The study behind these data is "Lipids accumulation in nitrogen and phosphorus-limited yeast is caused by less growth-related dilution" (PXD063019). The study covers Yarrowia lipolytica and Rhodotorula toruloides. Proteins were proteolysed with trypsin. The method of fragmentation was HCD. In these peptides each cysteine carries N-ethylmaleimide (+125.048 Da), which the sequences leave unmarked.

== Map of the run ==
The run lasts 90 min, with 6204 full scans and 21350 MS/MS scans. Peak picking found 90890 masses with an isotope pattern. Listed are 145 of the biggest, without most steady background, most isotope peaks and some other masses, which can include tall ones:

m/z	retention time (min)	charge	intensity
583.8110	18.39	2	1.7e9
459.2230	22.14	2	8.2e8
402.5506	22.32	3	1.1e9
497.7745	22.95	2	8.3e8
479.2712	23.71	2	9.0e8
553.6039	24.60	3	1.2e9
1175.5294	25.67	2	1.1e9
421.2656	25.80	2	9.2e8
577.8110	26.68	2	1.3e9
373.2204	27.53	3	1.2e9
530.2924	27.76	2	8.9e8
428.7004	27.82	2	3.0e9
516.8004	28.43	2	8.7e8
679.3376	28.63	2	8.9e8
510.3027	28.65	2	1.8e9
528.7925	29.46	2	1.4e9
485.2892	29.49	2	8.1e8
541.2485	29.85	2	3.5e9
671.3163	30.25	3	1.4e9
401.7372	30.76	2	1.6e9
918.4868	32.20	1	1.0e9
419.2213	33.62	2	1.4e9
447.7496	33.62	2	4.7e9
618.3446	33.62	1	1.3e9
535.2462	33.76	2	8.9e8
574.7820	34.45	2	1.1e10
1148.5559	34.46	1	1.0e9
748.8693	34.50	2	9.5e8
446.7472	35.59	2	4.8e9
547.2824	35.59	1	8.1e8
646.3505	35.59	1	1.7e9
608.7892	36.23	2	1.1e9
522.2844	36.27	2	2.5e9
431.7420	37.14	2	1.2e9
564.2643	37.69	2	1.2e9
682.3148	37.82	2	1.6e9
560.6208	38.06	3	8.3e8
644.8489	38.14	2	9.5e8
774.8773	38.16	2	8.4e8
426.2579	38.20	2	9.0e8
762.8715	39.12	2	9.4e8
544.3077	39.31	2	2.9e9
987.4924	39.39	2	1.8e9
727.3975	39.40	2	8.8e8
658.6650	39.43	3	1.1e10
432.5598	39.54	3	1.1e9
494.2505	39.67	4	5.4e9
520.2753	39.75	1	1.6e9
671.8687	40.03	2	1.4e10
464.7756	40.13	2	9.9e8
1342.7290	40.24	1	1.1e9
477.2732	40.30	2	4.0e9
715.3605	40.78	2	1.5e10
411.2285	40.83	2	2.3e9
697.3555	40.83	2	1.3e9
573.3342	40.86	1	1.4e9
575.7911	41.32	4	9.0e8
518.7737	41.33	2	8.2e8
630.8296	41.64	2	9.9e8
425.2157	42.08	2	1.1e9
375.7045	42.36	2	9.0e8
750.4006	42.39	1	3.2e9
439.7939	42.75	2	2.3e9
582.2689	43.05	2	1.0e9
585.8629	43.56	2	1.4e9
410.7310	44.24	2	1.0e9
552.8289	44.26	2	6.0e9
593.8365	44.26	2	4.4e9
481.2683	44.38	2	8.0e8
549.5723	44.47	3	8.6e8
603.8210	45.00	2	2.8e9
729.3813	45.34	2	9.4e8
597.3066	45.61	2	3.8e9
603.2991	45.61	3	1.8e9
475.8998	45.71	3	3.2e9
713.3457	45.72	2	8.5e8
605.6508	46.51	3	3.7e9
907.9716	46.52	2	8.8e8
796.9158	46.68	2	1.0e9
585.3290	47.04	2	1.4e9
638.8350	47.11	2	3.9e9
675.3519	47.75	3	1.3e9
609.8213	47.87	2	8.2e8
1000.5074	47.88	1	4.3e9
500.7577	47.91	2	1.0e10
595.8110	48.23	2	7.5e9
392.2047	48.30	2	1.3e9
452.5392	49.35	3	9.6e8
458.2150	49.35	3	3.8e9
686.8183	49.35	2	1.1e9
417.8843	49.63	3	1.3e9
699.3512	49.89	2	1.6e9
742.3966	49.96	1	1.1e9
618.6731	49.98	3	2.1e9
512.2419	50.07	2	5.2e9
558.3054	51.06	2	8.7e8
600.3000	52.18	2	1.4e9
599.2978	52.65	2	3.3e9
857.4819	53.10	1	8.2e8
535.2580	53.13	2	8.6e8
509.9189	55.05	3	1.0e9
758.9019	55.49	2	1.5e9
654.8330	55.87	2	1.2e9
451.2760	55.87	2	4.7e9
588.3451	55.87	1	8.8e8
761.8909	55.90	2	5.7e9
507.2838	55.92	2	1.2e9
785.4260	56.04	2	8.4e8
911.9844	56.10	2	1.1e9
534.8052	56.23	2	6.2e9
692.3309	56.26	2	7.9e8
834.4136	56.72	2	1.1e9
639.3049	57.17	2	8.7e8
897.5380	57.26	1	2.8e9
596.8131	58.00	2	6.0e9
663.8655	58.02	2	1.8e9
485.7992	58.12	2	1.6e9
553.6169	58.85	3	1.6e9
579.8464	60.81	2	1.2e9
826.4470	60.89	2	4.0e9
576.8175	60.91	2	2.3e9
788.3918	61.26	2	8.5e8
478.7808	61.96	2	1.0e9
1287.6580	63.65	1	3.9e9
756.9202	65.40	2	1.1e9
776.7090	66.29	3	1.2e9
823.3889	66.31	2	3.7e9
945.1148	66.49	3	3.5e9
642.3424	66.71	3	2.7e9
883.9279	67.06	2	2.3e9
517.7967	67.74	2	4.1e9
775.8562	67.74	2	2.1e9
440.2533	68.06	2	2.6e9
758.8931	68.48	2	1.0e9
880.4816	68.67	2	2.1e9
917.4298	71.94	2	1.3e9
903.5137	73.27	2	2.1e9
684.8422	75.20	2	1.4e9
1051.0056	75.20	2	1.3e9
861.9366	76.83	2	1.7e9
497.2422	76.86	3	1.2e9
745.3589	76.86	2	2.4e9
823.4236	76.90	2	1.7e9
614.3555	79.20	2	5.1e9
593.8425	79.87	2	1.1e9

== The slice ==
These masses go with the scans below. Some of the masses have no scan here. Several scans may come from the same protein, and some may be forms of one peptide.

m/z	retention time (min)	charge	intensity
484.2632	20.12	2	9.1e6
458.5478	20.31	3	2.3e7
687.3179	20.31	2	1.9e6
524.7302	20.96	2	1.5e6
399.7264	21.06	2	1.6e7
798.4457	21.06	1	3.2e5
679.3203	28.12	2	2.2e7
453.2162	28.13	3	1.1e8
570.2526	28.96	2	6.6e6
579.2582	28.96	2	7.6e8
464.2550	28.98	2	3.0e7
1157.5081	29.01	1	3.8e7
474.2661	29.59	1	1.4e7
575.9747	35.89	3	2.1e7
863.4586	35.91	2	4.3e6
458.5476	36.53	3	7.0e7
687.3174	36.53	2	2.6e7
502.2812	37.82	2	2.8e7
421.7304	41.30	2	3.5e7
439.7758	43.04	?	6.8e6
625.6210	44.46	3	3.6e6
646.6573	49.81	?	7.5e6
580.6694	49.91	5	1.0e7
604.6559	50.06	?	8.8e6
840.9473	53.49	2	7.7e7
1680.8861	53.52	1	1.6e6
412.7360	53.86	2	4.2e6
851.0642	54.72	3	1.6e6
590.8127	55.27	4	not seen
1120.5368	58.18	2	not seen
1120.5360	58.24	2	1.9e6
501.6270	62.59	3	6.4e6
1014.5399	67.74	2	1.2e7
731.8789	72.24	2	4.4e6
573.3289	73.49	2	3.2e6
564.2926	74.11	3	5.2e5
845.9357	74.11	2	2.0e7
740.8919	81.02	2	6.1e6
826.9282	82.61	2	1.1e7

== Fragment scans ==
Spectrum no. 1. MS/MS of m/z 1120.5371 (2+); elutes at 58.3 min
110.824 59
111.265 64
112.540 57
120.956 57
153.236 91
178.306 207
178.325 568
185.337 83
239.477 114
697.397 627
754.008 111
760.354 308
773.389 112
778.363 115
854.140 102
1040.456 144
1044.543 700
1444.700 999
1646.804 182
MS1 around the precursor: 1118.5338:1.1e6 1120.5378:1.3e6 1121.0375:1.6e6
First choice: SYTLETTPSTDPSYPPSALGR
Estimated probability: 90%
Other contenders: none
Identified fragments:
697.40  y7
778.36  b7-H2O
1044.54  y10
1444.70  y14
1646.80  y16

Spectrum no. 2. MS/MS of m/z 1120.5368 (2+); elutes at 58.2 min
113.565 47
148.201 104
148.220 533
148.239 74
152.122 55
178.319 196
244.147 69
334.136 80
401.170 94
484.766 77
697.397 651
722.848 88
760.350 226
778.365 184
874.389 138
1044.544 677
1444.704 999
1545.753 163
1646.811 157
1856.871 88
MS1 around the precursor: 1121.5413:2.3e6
The same precursor as scan 1 and at about the same time. The peaks in common include that scan's y7, y10, y14 and y16.
First choice: SYTLETTPSTDPSYPPSALGR
Estimated probability: 90%
Other contenders: none
Identified fragments:
334.14  b3-H2O
697.40  y7
722.85  y14(2+)
778.37  b7-H2O
1044.54  y10
1444.70  y14
1545.75  y15
1646.81  y16

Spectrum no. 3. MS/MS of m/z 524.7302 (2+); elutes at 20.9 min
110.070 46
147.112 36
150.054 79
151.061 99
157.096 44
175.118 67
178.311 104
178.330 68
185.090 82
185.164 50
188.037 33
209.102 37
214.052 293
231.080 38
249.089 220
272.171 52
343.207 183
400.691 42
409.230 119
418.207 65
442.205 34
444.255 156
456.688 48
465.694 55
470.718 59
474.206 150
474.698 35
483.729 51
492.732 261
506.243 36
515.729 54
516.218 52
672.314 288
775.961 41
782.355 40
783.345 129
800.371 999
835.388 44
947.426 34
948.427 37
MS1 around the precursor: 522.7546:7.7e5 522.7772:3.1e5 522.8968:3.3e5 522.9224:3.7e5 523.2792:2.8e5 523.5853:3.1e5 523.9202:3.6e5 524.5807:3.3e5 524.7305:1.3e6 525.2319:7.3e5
First choice: TM(+15.99)QCTPAR
Estimated probability: 99%
Other contenders: none
Identified fragments:
175.12  y1
185.09  b2-CH4SO
231.08  b2-H2O
249.09  b2
343.21  y3
400.69  y6(2+)
442.21  y7-CH4SO(2+)
444.26  y4
465.69  y7-NH3(2+)
474.21  y7(2+)
492.73  prec-CH4SO(2+)
515.73  prec-H2O(2+)
516.22  prec-NH3(2+)
672.31  y5
782.36  y6-H2O
783.35  y6-NH3
800.37  y6

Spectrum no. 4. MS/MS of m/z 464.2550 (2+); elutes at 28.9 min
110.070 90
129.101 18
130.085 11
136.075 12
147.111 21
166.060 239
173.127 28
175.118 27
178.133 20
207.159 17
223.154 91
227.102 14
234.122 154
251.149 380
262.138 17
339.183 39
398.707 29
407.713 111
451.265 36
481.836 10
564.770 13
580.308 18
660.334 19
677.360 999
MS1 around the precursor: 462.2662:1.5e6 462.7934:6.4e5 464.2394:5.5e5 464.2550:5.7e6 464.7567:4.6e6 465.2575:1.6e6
First choice: IHPELYR
Estimated probability: 99%
Other contenders: none
Identified fragments:
110.07  immonium H
136.08  immonium Y
175.12  y1
223.15  a2
227.10  internal-PE
251.15  b2
339.18  y5(2+)
398.71  y6-H2O(2+)
407.71  y6(2+)
451.27  y3
580.31  y4
660.33  y5-NH3
677.36  y5

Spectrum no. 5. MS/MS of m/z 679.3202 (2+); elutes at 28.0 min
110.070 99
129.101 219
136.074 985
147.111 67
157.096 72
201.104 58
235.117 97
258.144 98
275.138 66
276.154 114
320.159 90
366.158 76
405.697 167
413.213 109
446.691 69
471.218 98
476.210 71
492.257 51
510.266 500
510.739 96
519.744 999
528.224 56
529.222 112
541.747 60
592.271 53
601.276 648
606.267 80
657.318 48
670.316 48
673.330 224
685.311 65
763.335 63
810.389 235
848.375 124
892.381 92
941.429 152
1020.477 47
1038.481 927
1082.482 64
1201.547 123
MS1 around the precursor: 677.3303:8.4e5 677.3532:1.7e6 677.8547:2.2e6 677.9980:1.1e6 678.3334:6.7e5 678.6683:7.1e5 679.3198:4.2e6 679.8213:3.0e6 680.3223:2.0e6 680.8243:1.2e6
First choice: GVYPMHYPHEK
Estimated probability: 99%
Other contenders: none
Identified fragments:
110.07  immonium H
129.10  a2
136.07  immonium Y
147.11  y1
157.10  b2
235.12  internal-PH
258.14  y2-H2O
276.15  y2
320.16  b3
366.16  internal-PMH
405.70  y6(2+)
413.21  y3
471.22  y7(2+)
492.26  y4-H2O
510.27  y4
510.74  y8-H2O(2+)
519.74  y8(2+)
529.22  internal-YPMH
541.75  b9(2+)
592.27  y9-H2O(2+)
601.28  y9(2+)
606.27  b10(2+)
657.32  a6
670.32  prec-H2O(2+)
673.33  y5
685.31  b6
763.34  internal-PMHYPH
810.39  y6
848.38  b7
941.43  y7
1020.48  y8-H2O
1038.48  y8
1082.48  b9
1201.55  y9

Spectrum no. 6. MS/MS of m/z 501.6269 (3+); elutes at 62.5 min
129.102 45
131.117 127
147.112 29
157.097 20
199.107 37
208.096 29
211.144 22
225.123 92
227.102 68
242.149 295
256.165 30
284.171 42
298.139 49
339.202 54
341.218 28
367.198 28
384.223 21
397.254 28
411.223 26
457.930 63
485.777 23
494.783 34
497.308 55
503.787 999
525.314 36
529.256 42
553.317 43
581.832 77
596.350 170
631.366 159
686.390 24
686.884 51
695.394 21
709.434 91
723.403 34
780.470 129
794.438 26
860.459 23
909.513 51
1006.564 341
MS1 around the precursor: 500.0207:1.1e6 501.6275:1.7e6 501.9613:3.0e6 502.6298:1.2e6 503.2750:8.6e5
First choice: LQVGVPEAIAQLHK
Estimated probability: 99%
Other contenders: none
Identified fragments:
129.10  y1-H2O
147.11  y1
157.10  internal-VG
199.11  internal-PE-CO
225.12  b2-NH3
227.10  internal-PE
242.15  b2
256.17  internal-VGV
284.17  y2
298.14  internal-PEA
341.22  b3
384.22  internal-QVGV
397.25  y3
411.22  internal-PEAI
494.78  y9-H2O(2+)
497.31  b5
503.79  y9(2+)
525.31  y4
553.32  y10(2+)
581.83  y11(2+)
596.35  y5
631.37  y12(2+)
686.39  y13-H2O(2+)
686.88  y13-NH3(2+)
695.39  y13(2+)
709.43  y6
723.40  b7
780.47  y7
794.44  b8
909.51  y8
1006.56  y9

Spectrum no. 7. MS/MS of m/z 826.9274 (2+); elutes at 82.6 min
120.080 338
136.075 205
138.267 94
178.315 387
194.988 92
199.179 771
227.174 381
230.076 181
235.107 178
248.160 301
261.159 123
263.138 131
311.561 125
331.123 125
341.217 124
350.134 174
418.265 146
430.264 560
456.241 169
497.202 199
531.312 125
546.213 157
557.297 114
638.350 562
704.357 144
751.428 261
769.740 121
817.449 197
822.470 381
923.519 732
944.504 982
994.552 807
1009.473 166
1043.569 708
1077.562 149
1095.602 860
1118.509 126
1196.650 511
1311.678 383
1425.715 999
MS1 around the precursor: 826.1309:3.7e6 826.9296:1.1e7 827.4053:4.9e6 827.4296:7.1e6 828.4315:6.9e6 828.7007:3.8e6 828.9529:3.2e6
First choice: FSFDIVGNELTPSVK
Estimated probability: 95%
Other contenders: none
Identified fragments:
120.08  immonium F
235.11  b2
350.13  internal-SFD
430.26  y4
497.20  b4
531.31  y5
944.50  y9
1043.57  y10

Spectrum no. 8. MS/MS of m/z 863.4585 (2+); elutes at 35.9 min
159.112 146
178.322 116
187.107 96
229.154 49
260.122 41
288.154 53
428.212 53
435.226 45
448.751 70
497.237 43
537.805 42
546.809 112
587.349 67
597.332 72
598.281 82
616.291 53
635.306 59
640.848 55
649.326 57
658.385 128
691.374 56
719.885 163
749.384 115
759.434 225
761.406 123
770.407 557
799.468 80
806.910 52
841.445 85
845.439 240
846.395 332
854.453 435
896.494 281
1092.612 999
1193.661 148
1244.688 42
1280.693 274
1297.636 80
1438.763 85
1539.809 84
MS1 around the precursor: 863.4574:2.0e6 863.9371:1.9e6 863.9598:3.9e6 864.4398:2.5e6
First choice: SVTGTSTPVHTATTRPL
Estimated probability: 99%
Other contenders: none
Identified fragments:
159.11  a2
187.11  b2
229.15  y2
260.12  internal-TGT
288.15  b3
428.21  b5-H2O
448.75  y8(2+)
537.81  y10-H2O(2+)
546.81  y10(2+)
587.35  y5
597.33  y11(2+)
616.29  b7-H2O
640.85  y12(2+)
658.39  y6
691.37  y13(2+)
719.89  y14(2+)
749.38  b15(2+)
759.43  y7
761.41  y15-H2O(2+)
770.41  y15(2+)
854.45  prec-H2O(2+)
896.49  y8
1092.61  y10
1193.66  y11
1280.69  y12
1438.76  y14
1539.81  y15

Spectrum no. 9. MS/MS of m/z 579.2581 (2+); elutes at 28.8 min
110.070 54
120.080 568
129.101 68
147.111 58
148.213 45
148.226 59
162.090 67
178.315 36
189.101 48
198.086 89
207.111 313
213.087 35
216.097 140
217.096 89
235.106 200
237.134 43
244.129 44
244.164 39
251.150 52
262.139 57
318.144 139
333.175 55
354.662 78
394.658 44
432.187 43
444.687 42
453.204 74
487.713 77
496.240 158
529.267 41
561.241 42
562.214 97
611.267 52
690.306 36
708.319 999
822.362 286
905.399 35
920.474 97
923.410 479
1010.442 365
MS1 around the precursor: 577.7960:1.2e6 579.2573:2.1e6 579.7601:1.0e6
First choice: FSTNPDYADK
Estimated probability: 99%
Other contenders: none
Identified fragments:
120.08  immonium F
129.10  y1-H2O
147.11  y1
198.09  internal-TN-H2O
207.11  a2
213.09  internal-PD
216.10  internal-TN
217.10  b2-H2O
235.11  b2
244.13  y2-H2O
262.14  y2
318.14  b3-H2O
333.18  y3
354.66  y6(2+)
432.19  b4-H2O
453.20  y8-H2O(2+)
496.24  y4
562.21  internal-PDYAD
611.27  y5
690.31  y6-H2O
708.32  y6
822.36  y7
905.40  y8-H2O
923.41  y8
1010.44  y9

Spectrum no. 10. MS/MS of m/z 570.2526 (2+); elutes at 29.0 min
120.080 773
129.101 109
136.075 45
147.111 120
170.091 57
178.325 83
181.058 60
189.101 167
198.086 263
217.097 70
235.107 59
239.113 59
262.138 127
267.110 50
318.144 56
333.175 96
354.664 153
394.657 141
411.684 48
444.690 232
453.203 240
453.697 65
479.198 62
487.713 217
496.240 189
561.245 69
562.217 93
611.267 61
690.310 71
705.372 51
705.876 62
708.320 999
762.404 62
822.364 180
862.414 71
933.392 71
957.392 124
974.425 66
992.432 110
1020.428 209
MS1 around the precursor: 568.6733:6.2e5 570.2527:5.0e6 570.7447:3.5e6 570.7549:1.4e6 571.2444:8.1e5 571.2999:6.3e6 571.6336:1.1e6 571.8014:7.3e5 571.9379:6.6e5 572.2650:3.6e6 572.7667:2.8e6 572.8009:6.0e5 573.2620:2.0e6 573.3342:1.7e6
Against scan 9, the neutral mass is about 18.01 Da lighter. Shared peaks include that scan's y1, y2, y3, y4, y5, y6, y6(2+) and y7. Moved by the same mass: that scan's y9 to 992.43.
First choice: FST(-18.01)NPDYADK
Estimated probability: 85%
Other contenders: none
Identified fragments:
120.08  immonium F
129.10  y1-H2O
136.08  immonium Y
147.11  y1
170.09  internal-T(-18.01)N-CO
198.09  internal-T(-18.01)N
217.10  b2-H2O
235.11  b2
262.14  y2
318.14  b3
333.18  y3
354.66  y6(2+)
411.68  y7(2+)
444.69  y8-NH3(2+)
453.20  y8(2+)
487.71  y9-H2O(2+)
496.24  y4
561.25  prec-H2O(2+)
562.22  internal-PDYAD
611.27  y5
690.31  y6-H2O
708.32  y6
822.36  y7
974.43  y9-H2O
992.43  y9

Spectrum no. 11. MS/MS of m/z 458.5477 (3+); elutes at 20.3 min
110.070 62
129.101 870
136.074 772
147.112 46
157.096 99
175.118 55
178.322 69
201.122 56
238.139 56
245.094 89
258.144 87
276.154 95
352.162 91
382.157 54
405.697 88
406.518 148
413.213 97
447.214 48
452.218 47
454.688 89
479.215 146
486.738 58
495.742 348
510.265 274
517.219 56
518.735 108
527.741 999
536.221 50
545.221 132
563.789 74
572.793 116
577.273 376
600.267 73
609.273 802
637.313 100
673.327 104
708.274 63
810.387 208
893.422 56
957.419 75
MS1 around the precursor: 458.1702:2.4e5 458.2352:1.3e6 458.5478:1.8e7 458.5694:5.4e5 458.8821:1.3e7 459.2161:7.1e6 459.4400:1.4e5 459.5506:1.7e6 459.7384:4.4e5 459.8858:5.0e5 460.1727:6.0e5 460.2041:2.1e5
Relative to scan 5, this peptide measures about 16.00 Da heavier. Recurring here: scan 5's b2, y1, y2, y3, y4, y5, y6 and y6(2+). Shifted by that mass, divided by the ion's charge: scan 5's y7 to 957.42, y7(2+) to 479.22, y8(2+) to 527.74, y9(2+) to 609.27.
First choice: GVYPM(+15.99)HYPHEK
Estimated probability: 99%
Other contenders: none
Identified fragments:
110.07  immonium H
129.10  a2
136.07  immonium Y
147.11  y1
157.10  b2
245.09  internal-PM(+15.99)
258.14  y2-H2O
276.15  y2
352.16  y8(3+)
405.70  y6(2+)
406.52  y9(3+)
413.21  y3
447.21  y7-CH4SO(2+)
479.22  y7(2+)
495.74  y8-CH4SO(2+)
510.27  y4
518.74  y8-H2O(2+)
527.74  y8(2+)
577.27  y9-CH4SO(2+)
600.27  y9-H2O(2+)
609.27  y9(2+)
673.33  y5
810.39  y6
893.42  y7-CH4SO
957.42  y7

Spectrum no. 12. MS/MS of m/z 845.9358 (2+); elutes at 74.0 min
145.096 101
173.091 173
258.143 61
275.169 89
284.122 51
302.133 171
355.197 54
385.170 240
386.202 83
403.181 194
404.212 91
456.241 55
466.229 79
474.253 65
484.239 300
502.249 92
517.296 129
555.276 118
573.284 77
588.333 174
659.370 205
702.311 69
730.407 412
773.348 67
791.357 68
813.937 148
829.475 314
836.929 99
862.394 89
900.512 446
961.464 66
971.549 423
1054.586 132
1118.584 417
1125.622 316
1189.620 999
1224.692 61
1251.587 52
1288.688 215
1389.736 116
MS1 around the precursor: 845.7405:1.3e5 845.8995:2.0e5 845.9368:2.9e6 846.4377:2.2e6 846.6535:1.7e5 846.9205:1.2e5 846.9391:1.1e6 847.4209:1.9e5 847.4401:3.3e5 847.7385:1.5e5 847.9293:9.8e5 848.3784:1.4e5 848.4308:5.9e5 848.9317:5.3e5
First choice: TAETVAM(+15.99)AAVAAALEQK
Estimated probability: 99%
Other contenders: none
Identified fragments:
145.10  a2
173.09  b2
258.14  y2-NH3
275.17  y2
284.12  b3-H2O
302.13  b3
385.17  b4-H2O
386.20  y3-H2O
403.18  b4
404.21  y3
474.25  a5
484.24  b5-H2O
502.25  b5
517.30  y4
555.28  b6-H2O
573.28  b6
588.33  y5
659.37  y6
702.31  b7-H2O
730.41  y7
773.35  b8-H2O
791.36  b8
813.94  prec-CH4SO(2+)
829.48  y8
836.93  prec-H2O(2+)
862.39  b9
900.51  y9
961.46  b10
971.55  y10
1054.59  y11-CH4SO
1118.58  y11
1125.62  y12-CH4SO
1189.62  y12
1224.69  y13-CH4SO
1288.69  y13
1389.74  y14

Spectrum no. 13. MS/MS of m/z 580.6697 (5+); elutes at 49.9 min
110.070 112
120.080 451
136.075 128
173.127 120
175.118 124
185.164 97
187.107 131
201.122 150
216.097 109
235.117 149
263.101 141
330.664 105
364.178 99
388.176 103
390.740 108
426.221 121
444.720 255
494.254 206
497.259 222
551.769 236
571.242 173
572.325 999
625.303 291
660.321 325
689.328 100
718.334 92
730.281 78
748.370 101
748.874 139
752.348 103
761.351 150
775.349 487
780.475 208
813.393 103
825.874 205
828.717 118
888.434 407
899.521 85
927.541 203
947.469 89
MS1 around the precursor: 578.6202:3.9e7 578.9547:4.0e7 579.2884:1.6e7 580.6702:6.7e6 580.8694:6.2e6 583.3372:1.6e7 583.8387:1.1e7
First choice: LSSQPSSHHVTSESGEFDVLDYANHR
Estimated probability: 99%
Other contenders: none
Identified fragments:
110.07  immonium H
120.08  immonium F
136.08  immonium Y
173.13  a2
175.12  y1
201.12  b2
216.10  internal-SQ
263.10  internal-FD
330.66  y5(2+)
388.18  y6(2+)
426.22  y3
444.72  y7(2+)
494.25  y8(2+)
497.26  y4
551.77  y9(2+)
625.30  y10(2+)
660.32  y5
689.33  b13(2+)
718.33  y12(2+)
752.35  b15-H2O(2+)
761.35  b15(2+)
775.35  y6
825.87  b16(2+)
828.72  y22(3+)
888.43  y7

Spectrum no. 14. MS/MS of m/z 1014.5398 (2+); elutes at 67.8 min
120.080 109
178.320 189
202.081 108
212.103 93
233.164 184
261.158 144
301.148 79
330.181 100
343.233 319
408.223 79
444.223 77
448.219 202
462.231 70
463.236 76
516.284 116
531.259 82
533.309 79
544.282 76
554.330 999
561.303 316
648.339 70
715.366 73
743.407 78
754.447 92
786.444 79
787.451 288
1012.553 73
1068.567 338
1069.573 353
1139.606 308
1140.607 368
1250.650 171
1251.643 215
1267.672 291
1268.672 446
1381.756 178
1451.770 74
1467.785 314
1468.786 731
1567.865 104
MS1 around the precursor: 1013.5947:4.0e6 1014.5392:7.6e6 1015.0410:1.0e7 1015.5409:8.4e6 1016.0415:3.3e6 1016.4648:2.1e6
First choice: FLSNVSIQAGEQSIPNPVK
Estimated probability: 99%
Other contenders: none
Identified fragments:
120.08  immonium F
202.08  internal-SN
212.10  internal-PN
233.16  a2
261.16  b2
301.15  internal-SNV
330.18  b3-H2O
343.23  y3
408.22  internal-PNPV
444.22  b4-H2O
462.23  b4
533.31  a5
544.28  b5-NH3
554.33  y5
561.30  b5
648.34  b6
743.41  b7-H2O
754.45  y7
1068.57  y10
1069.57  y10 iso1
1139.61  y11
1140.61  y11 iso1
1250.65  y12-NH3
1251.64  y12-NH3 iso1
1267.67  y12
1268.67  y12 iso1
1467.79  y14

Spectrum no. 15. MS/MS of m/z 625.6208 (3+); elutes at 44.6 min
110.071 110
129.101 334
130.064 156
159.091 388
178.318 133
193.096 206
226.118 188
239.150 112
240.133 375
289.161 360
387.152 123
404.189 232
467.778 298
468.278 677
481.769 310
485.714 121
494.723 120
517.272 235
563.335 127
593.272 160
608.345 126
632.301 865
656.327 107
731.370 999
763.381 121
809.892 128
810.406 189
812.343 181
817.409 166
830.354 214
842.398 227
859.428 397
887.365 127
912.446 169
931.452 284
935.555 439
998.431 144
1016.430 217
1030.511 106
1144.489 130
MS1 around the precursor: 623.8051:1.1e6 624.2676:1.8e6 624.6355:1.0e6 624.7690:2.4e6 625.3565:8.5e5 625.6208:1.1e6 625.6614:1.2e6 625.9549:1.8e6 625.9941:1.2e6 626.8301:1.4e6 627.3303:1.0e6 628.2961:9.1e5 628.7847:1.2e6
First choice: EKPSSDEGWQVDIDNR
Estimated probability: 90%
Other contenders: none
Identified fragments:
159.09  immonium W
240.13  b2-H2O
289.16  y2
387.15  internal-PSSD
404.19  y3
517.27  y4
632.30  y5
731.37  y6
812.34  b8-H2O
830.35  b8
842.40  y7-NH3
859.43  y7
1016.43  b9
1144.49  b10

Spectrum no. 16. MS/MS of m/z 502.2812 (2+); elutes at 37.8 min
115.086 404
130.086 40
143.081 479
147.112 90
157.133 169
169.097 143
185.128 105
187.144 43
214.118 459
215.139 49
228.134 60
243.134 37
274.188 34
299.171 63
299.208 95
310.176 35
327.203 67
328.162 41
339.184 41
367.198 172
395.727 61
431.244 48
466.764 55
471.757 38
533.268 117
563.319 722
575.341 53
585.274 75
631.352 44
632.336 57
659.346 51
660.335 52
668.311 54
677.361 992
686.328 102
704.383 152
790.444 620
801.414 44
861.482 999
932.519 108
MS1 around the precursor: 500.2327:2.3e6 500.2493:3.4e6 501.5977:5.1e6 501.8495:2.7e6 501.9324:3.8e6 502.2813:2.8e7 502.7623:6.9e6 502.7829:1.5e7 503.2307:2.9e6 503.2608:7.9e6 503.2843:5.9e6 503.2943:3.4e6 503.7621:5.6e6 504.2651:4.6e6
First choice: AAALNPVGYK
Estimated probability: 99%
Other contenders: none
Identified fragments:
115.09  a2
130.09  y1-NH3
143.08  b2
147.11  y1
157.13  internal-AL-CO
185.13  internal-AL
214.12  b3
228.13  internal-LN
299.17  internal-ALN
299.21  a4
310.18  y2
327.20  b4
339.18  y6(2+)
367.20  y3
395.73  y7(2+)
431.24  y8(2+)
466.76  y9(2+)
563.32  y5
660.34  y6-NH3
677.36  y6
790.44  y7
861.48  y8
932.52  y9

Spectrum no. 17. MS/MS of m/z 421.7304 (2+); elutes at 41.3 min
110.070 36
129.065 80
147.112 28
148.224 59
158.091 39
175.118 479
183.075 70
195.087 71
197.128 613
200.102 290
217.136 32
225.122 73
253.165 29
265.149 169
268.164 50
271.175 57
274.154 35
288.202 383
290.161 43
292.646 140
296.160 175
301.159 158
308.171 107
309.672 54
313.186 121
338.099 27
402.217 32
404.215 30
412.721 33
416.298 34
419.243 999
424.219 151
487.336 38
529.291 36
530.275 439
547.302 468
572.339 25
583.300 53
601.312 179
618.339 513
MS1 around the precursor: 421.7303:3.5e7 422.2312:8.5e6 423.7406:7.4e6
First choice: (-18.01)-EIAQMLR
Estimated probability: 75%
Other contenders: none
Identified fragments:
158.09  y1-NH3
175.12  y1
197.13  a2
200.10  internal-AQ
225.12  b2
268.16  a3
271.18  y2-NH3
274.15  y4(2+)
288.20  y2
296.16  b3
301.16  y5-NH3(2+)
309.67  y5(2+)
313.19  internal-IAQ
402.22  y3-NH3
412.72  prec-H2O(2+)
419.24  y3
424.22  b4
529.29  y4-H2O
530.28  y4-NH3
547.30  y4
601.31  y5-NH3
618.34  y5

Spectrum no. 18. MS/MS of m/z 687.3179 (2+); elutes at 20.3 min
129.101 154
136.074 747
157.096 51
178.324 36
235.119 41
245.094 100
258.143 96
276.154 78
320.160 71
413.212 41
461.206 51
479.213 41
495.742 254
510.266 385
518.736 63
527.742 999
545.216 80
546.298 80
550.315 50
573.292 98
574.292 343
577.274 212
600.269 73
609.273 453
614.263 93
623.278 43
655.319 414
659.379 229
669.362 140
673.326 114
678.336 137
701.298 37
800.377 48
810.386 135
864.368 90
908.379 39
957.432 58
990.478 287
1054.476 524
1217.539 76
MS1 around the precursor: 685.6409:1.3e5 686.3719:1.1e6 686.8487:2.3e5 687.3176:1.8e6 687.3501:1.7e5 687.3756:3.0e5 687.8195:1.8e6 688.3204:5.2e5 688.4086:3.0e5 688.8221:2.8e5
The same neutral mass as scan 11, in a different charge state and at about the same time. Shared peaks include scan 11's y3, y4, y5, y6, y7, y7(2+), y8(2+) and y9(2+).
First choice: GVYPM(+15.99)HYPHEK
Estimated probability: 99%
Other contenders: none
Identified fragments:
129.10  a2
136.07  immonium Y
157.10  b2
235.12  internal-PH
245.09  internal-PM(+15.99)
258.14  y2-H2O
276.15  y2
320.16  b3
413.21  y3
479.21  y7(2+)
495.74  y8-CH4SO(2+)
510.27  y4
518.74  y8-H2O(2+)
527.74  y8(2+)
545.22  internal-YPM(+15.99)H
577.27  y9-CH4SO(2+)
600.27  y9-H2O(2+)
609.27  y9(2+)
614.26  b10(2+)
655.32  y5-H2O
673.33  y5
701.30  b6
810.39  y6
864.37  b7
957.43  y7
990.48  y8-CH4SO
1054.48  y8
1217.54  y9

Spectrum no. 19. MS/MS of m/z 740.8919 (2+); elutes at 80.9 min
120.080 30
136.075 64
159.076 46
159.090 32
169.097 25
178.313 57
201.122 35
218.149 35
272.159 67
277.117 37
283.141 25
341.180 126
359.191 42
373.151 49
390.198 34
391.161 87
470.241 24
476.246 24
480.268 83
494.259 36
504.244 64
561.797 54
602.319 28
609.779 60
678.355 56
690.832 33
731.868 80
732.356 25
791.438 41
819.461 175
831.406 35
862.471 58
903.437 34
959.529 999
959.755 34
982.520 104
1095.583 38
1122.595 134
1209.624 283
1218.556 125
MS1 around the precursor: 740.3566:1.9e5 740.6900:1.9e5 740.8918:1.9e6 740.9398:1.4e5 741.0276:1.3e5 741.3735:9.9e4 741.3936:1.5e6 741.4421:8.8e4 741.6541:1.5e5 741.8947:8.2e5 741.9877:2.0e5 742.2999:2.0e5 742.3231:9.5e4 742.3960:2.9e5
First choice: SAISYPALFNELR
Estimated probability: 99%
Other contenders: none
Identified fragments:
120.08  immonium F
136.08  immonium Y
159.08  b2
169.10  internal-PA
201.12  internal-IS
272.16  b3
341.18  b4-H2O
359.19  b4
373.15  internal-FNE-H2O
391.16  internal-FNE
480.27  y8(2+)
504.24  b5-H2O
561.80  y9(2+)
678.36  y5
791.44  y6
862.47  y7
959.53  y8
1122.60  y9
1209.62  y10

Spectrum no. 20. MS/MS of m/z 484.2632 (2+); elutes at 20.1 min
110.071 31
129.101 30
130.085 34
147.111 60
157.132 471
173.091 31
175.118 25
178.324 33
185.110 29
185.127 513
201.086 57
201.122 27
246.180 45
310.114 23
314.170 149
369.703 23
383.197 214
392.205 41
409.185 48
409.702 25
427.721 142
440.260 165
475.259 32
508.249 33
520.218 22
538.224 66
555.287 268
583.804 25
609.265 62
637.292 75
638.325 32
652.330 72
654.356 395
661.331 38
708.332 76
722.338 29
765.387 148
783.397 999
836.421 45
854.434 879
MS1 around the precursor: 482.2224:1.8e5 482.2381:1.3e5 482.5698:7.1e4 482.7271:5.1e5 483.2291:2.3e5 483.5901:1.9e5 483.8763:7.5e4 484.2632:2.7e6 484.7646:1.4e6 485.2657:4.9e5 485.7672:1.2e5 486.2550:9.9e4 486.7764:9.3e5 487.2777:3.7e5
First choice: IAEVN(+0.98)GHVK
Estimated probability: 99%
Other contenders: none
Identified fragments:
110.07  immonium H
129.10  y1-H2O
130.09  y1-NH3
147.11  y1
157.13  a2
173.09  internal-AE-CO
185.13  b2
201.09  internal-AE
246.18  y2
310.11  internal-N(+0.98)GH
314.17  b3
383.20  y7-H2O(2+)
392.21  y7(2+)
427.72  y8(2+)
440.26  y4
475.26  prec-H2O(2+)
555.29  y5
654.36  y6
722.34  b7
765.39  y7-H2O
783.40  y7
836.42  y8-H2O
854.43  y8

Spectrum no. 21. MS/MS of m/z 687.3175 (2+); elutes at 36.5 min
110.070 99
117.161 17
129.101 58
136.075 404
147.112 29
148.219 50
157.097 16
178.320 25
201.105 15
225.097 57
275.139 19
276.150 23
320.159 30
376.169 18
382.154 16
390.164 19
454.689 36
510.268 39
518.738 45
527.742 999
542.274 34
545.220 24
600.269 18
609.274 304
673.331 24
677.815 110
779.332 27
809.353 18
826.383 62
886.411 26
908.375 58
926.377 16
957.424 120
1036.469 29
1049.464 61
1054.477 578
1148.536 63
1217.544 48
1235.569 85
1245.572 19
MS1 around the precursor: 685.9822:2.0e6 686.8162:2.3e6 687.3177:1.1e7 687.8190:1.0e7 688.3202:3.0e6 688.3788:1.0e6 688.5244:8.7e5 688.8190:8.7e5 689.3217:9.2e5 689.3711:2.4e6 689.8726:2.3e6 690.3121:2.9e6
Same precursor as scan 18, but 16 min later. A modification may sit on another residue here, which would move the fragments between the two sites. Shared peaks include that scan's b3, y4, y5, y7, y8, y8(2+), y9 and y9(2+).
First choice: GVYPMH(+15.99)YPHEK
Estimated probability: 95%
Other contenders: none
Identified fragments:
110.07  immonium H
129.10  a2
136.08  immonium Y
147.11  y1
157.10  b2
320.16  b3
382.15  internal-PMH(+15.99)
510.27  y4
518.74  y8-H2O(2+)
527.74  y8(2+)
545.22  internal-YPMH(+15.99)
600.27  y9-H2O(2+)
609.27  y9(2+)
673.33  y5
779.33  internal-PMH(+15.99)YPH
809.35  y6-NH3
826.38  y6
957.42  y7
1036.47  y8-H2O
1054.48  y8
1217.54  y9

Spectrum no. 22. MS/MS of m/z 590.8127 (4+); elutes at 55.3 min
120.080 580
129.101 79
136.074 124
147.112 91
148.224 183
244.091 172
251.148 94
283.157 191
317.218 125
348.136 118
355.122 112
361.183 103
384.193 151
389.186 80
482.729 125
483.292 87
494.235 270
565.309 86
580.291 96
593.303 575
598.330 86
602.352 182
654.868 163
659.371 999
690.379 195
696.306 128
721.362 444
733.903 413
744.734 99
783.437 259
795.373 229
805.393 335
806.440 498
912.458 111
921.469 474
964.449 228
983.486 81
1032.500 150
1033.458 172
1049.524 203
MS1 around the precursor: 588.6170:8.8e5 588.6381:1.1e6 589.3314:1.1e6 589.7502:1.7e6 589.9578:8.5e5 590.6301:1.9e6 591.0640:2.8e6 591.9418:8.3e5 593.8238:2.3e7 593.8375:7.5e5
First choice: GATGHSQGVVSALVIAHEYPPAAK
Estimated probability: 90%
Other contenders: none
Identified fragments:
129.10  y1-H2O
136.07  immonium Y
147.11  y1
389.19  b9-H2O(2+)
482.73  b11-NH3(2+)
483.29  y5
598.33  y11(2+)
654.87  y12(2+)
696.31  b8
733.90  y14(2+)
744.73  y22(3+)
783.44  y15(2+)
795.37  b9
912.46  y8
964.45  b11-NH3
983.49  y9
Probable co-eluting peptide: LHDQVQQDFGGLDGLK [z=3] - b2 251.15, y3 317.22, b4 494.24, b5 593.30, y6 602.35, y7 659.37, b6 721.36, y8 806.44, y9 921.47, y10 1049.52

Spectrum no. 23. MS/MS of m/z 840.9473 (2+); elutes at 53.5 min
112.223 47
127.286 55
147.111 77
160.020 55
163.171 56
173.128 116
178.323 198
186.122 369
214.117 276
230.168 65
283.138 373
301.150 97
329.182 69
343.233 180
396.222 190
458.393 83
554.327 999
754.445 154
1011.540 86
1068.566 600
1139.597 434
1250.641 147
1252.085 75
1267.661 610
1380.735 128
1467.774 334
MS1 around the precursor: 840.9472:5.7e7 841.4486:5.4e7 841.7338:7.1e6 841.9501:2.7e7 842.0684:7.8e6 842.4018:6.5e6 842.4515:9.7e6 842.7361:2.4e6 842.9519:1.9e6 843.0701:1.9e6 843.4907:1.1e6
Against scan 14, this peptide measures about 347.18 Da lighter. Recurring here: scan 14's y3, y5, y7, y10, y11, y12 and y14. Shifted by that mass: scan 14's b5 to 214.12 (b2 here), b6 to 301.15 (b3 here).
First choice: NVSIQAGEQSIPNPVK
Estimated probability: 99%
Other contenders: none
Identified fragments:
147.11  y1
186.12  a2
214.12  b2
283.14  b3-H2O
301.15  b3
329.18  internal-SIQ
343.23  y3
396.22  b4-H2O
554.33  y5
754.45  y7
1011.54  y9
1068.57  y10
1139.60  y11
1250.64  y12-NH3
1267.66  y12
1380.74  y13
1467.77  y14

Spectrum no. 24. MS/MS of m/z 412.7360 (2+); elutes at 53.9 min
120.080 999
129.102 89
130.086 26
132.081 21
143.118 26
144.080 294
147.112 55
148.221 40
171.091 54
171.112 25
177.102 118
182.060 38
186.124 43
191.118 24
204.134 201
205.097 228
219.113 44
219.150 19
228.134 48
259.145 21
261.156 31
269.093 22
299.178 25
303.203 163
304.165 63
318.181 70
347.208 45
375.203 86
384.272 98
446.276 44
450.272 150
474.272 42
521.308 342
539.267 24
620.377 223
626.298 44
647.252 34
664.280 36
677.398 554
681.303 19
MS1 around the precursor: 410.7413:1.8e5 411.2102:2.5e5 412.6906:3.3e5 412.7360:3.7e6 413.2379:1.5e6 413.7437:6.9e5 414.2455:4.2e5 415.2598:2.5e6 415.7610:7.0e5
First choice: FGVAFVGK
Estimated probability: 99%
Other contenders: none
Identified fragments:
120.08  immonium F
129.10  y1-H2O
130.09  y1-NH3
143.12  internal-VA-CO
147.11  y1
171.11  internal-VA
177.10  a2
186.12  y2-H2O
191.12  internal-AF-CO
204.13  y2
205.10  b2
219.11  internal-AF
228.13  internal-GVA
261.16  y5(2+)
303.20  y3
304.17  b3
318.18  internal-VAF
347.21  a4
375.20  b4
450.27  y4
521.31  y5
620.38  y6
677.40  y7

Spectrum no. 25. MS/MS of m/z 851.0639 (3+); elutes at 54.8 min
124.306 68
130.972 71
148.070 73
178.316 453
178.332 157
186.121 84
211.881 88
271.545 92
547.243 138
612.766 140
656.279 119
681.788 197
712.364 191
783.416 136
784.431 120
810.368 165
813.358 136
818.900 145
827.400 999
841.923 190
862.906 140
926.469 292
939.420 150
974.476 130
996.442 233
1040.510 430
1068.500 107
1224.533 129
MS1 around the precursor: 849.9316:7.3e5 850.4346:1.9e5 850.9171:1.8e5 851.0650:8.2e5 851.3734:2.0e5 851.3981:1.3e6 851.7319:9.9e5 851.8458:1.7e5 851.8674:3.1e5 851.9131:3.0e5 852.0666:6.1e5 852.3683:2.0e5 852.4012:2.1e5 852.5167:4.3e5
First choice: none found

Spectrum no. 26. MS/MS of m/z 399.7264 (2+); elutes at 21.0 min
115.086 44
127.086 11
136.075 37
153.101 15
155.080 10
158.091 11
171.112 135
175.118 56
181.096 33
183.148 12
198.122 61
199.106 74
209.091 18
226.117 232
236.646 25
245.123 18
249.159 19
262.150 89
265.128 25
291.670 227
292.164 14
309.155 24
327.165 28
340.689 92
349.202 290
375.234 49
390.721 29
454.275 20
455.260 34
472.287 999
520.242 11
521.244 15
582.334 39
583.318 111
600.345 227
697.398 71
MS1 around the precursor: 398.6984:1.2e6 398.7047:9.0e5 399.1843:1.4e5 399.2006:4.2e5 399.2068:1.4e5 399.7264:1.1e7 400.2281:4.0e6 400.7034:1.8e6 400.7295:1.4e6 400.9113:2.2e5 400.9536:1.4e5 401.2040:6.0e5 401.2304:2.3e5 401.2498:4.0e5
First choice: TPQPLSR
Estimated probability: 99%
Other contenders: none
Identified fragments:
158.09  y1-NH3
171.11  a2
175.12  y1
181.10  b2-H2O
198.12  internal-PQ-CO
199.11  b2
226.12  internal-PQ
236.65  y4(2+)
245.12  y2-NH3
262.15  y2
291.67  y5-H2O(2+)
292.16  y5-NH3(2+)
309.16  b3-H2O
327.17  b3
340.69  y6-NH3(2+)
349.20  y6(2+)
375.23  y3
390.72  prec-H2O(2+)
454.28  y4-H2O
455.26  y4-NH3
472.29  y4
582.33  y5-H2O
583.32  y5-NH3
600.35  y5
697.40  y6

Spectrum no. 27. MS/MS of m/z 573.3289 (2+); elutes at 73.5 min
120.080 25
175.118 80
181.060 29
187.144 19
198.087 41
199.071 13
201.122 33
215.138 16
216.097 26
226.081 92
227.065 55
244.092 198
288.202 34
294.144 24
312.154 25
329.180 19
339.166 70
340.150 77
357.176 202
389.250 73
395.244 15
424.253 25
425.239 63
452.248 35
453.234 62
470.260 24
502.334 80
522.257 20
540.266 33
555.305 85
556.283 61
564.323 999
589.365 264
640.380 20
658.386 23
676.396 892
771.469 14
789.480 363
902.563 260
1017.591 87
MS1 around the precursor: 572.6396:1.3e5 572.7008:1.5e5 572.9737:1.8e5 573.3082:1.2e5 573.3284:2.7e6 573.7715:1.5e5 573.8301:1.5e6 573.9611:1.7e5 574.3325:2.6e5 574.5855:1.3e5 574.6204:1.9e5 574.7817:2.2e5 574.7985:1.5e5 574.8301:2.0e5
First choice: QDLLSSLTIR
Estimated probability: 99%
Other contenders: none
Identified fragments:
175.12  y1
187.14  internal-LT-CO
201.12  internal-LS
215.14  internal-LT
216.10  a2
226.08  b2-H2O
227.07  b2-NH3
244.09  b2
288.20  y2
329.18  a3
339.17  b3-H2O
340.15  b3-NH3
357.18  b3
389.25  y3
395.24  y7(2+)
452.25  b4-H2O
453.23  b4-NH3
470.26  b4
502.33  y4
540.27  b5-NH3
564.32  prec-H2O(2+)
589.37  y5
658.39  y6-H2O
676.40  y6
771.47  y7-H2O
789.48  y7
902.56  y8
1017.59  y9

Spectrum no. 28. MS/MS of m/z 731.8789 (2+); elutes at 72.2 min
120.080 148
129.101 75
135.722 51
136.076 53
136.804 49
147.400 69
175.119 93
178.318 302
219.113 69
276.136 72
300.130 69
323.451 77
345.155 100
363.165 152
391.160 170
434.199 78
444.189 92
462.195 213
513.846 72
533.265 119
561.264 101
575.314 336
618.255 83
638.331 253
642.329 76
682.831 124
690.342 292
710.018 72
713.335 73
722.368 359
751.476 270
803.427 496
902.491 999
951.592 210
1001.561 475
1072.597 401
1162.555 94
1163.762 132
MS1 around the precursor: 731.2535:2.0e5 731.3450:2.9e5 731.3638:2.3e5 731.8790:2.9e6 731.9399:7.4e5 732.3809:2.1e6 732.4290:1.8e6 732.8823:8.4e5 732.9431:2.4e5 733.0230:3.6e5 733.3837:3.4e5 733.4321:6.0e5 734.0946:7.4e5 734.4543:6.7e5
First choice: ADGFAVVIDGETLR
Estimated probability: 99%
Other contenders: none
Identified fragments:
120.08  immonium F
175.12  y1
219.11  internal-FA
276.14  internal-GFA
363.17  a4
391.16  b4
444.19  b5-H2O
462.20  b5
561.26  b6
575.31  y5
642.33  b7-H2O
690.34  y6
803.43  y7
902.49  y8
1001.56  y9
1072.60  y10

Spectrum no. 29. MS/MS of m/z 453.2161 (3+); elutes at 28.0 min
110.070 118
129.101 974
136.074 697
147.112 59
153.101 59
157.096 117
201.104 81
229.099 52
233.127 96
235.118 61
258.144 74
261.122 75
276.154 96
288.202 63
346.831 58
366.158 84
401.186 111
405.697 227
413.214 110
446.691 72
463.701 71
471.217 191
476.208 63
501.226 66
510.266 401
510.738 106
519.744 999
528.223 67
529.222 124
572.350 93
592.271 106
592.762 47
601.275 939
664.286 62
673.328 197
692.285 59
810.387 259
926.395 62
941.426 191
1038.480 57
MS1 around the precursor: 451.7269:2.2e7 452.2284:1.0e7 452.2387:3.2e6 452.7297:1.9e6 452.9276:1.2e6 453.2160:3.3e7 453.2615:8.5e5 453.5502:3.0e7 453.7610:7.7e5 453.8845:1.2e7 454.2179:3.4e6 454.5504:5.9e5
The same neutral mass as scan 5, at another charge and at about the same time. Shared peaks include scan 5's y5, y6, y6(2+), y7, y7(2+), y8, y8(2+) and y9(2+).
First choice: GVYPMHYPHEK
Estimated probability: 99%
Other contenders: none
Identified fragments:
110.07  immonium H
129.10  a2
136.07  immonium Y
147.11  y1
157.10  b2
201.10  internal-PM-CO
229.10  internal-PM
233.13  internal-YP-CO
235.12  internal-PH
258.14  y2-H2O
261.12  internal-YP
276.15  y2
346.83  y8(3+)
366.16  internal-PMH
401.19  y9(3+)
405.70  y6(2+)
413.21  y3
471.22  y7(2+)
510.27  y4
510.74  y8-H2O(2+)
519.74  y8(2+)
529.22  internal-YPMH
592.27  y9-H2O(2+)
592.76  y9-NH3(2+)
601.28  y9(2+)
673.33  y5
810.39  y6
941.43  y7
1038.48  y8

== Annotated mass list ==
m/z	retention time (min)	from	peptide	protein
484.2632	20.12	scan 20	IAEVN(+0.98)GHVK	BY PROTMAP: gi|342319354|gb|EGU11303.1| Fatty acid synthase [Rhodotorula glutinis ATCC 204091] (A0A0K3C7H0)
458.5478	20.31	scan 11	GVYPM(+15.99)HYPHEK	Pyruvate kinase (A0A0K3CAL1)
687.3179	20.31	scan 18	GVYPM(+15.99)HYPHEK	Pyruvate kinase (A0A0K3CAL1)
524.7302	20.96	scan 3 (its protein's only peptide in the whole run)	TM(+15.99)QCTPAR	Amidophosphoribosyltransferase (A0A061AZL1) (rests on one peptide)
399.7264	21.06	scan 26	TPQPLSR	Fimbrin (A0A061BK08)
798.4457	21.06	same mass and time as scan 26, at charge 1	TPQPLSR	Fimbrin (A0A061BK08)
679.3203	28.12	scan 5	GVYPMHYPHEK	Pyruvate kinase (A0A0K3CAL1)
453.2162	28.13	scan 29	GVYPMHYPHEK	Pyruvate kinase (A0A0K3CAL1)
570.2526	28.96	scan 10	FST(-18.01)NPDYADK	Pyruvate kinase (A0A0K3CAL1)
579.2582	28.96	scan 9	FSTNPDYADK	Pyruvate kinase (A0A0K3CAL1)
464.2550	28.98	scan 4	IHPELYR	Fimbrin (A0A061BK08)
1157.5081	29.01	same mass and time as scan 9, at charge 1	FSTNPDYADK	Pyruvate kinase (A0A0K3CAL1)
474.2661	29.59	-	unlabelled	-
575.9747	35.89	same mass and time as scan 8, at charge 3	SVTGTSTPVHTATTRPL	BY PROTMAP: gi|342319354|gb|EGU11303.1| Fatty acid synthase [Rhodotorula glutinis ATCC 204091] (A0A0K3C7H0)
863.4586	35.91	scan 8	SVTGTSTPVHTATTRPL	BY PROTMAP: gi|342319354|gb|EGU11303.1| Fatty acid synthase [Rhodotorula glutinis ATCC 204091] (A0A0K3C7H0)
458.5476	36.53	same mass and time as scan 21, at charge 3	GVYPMH(+15.99)YPHEK	Pyruvate kinase (A0A0K3CAL1)
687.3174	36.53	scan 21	GVYPMH(+15.99)YPHEK	Pyruvate kinase (A0A0K3CAL1)
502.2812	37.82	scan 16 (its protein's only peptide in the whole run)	AAALNPVGYK	RHTO0S13e04698g1_1 (A0A061BAQ0) (rests on one peptide)
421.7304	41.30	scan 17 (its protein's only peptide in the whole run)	(-18.01)-EIAQMLR (uncertain)	Ankyrin repeat protein (A0A511K926), if the peptide is right (rests on one peptide)
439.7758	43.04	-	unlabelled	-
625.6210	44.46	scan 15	EKPSSDEGWQVDIDNR	Pyruvate kinase (A0A0K3CAL1)
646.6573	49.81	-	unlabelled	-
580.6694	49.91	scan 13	LSSQPSSHHVTSESGEFDVLDYANHR	P-type phospholipid transporter (A0A0K3CL41)
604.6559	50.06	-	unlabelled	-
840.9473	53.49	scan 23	NVSIQAGEQSIPNPVK	BY PROTMAP: gi|342319354|gb|EGU11303.1| Fatty acid synthase [Rhodotorula glutinis ATCC 204091] (A0A0K3C7H0)
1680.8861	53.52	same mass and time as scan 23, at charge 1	NVSIQAGEQSIPNPVK	BY PROTMAP: gi|342319354|gb|EGU11303.1| Fatty acid synthase [Rhodotorula glutinis ATCC 204091] (A0A0K3C7H0)
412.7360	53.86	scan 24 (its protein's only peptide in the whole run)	FGVAFVGK	a variant or close relative of trimethyllysine dioxygenase (A0A511KFF8) (rests on one peptide)
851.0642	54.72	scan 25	unlabelled	-
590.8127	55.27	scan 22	GATGHSQGVVSALVIAHEYPPAAK	BY PROTMAP: gi|342319354|gb|EGU11303.1| Fatty acid synthase [Rhodotorula glutinis ATCC 204091] (A0A0K3C7H0)
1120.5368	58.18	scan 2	SYTLETTPSTDPSYPPSALGR	P-type phospholipid transporter (A0A0K3CL41)
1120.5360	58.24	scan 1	SYTLETTPSTDPSYPPSALGR	P-type phospholipid transporter (A0A0K3CL41)
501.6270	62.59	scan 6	LQVGVPEAIAQLHK	P-type phospholipid transporter (A0A0K3CL41)
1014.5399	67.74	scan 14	FLSNVSIQAGEQSIPNPVK	BY PROTMAP: gi|342319354|gb|EGU11303.1| Fatty acid synthase [Rhodotorula glutinis ATCC 204091] (A0A0K3C7H0)
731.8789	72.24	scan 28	ADGFAVVIDGETLR	P-type phospholipid transporter (A0A0K3CL41)
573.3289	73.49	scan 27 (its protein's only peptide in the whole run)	QDLLSSLTIR	RNA polymerase II subunit B1 CTD phosphatase RPAP2 homolog (A0A061BAE8) (rests on one peptide)
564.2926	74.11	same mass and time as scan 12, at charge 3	TAETVAM(+15.99)AAVAAALEQK	Pyruvate kinase (A0A0K3CAL1)
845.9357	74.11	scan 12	TAETVAM(+15.99)AAVAAALEQK	Pyruvate kinase (A0A0K3CAL1)
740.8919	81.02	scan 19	SAISYPALFNELR	Pyruvate kinase (A0A0K3CAL1)
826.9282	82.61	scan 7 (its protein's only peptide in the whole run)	FSFDIVGNELTPSVK	1-phosphatidylinositol-4-phosphate 5-kinase (A0A511KB87) (rests on one peptide)

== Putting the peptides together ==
- Scans 1, 2, 6, 13 and 28: 4 peptides of P-type phospholipid transporter (FGENESH: predicted gene_10.105, A0A0K3CL41). These scans cover residues 394-414, 1021-1034, 1113-1126 and 1619-1644 of its 1858 residues.
- Scans 4 and 26: 2 peptides of Fimbrin (RHTO0S_31e00364g, A0A061BK08). These scans cover residues 295-301 and 491-497 of its 672 residues.
- Scans 5, 9, 10, 11, 12, 15, 18, 19, 21 and 29: 5 peptides of Pyruvate kinase (FGENESH: predicted gene_3.225, A0A0K3CAL1). These scans cover residues 125-134, 370-382, 391-407 and 451-475 of its 529 residues.
- Scans 8, 14, 20, 22 and 23: 5 peptides of BY PROTMAP: gi|342319354|gb|EGU11303.1| Fatty acid synthase [Rhodotorula glutinis ATCC 204091] (FGENESH: predicted gene_1.266, A0A0K3C7H0). These scans cover residues 44-60, 339-362, 432-440 and 1254-1272 of its 1302 residues.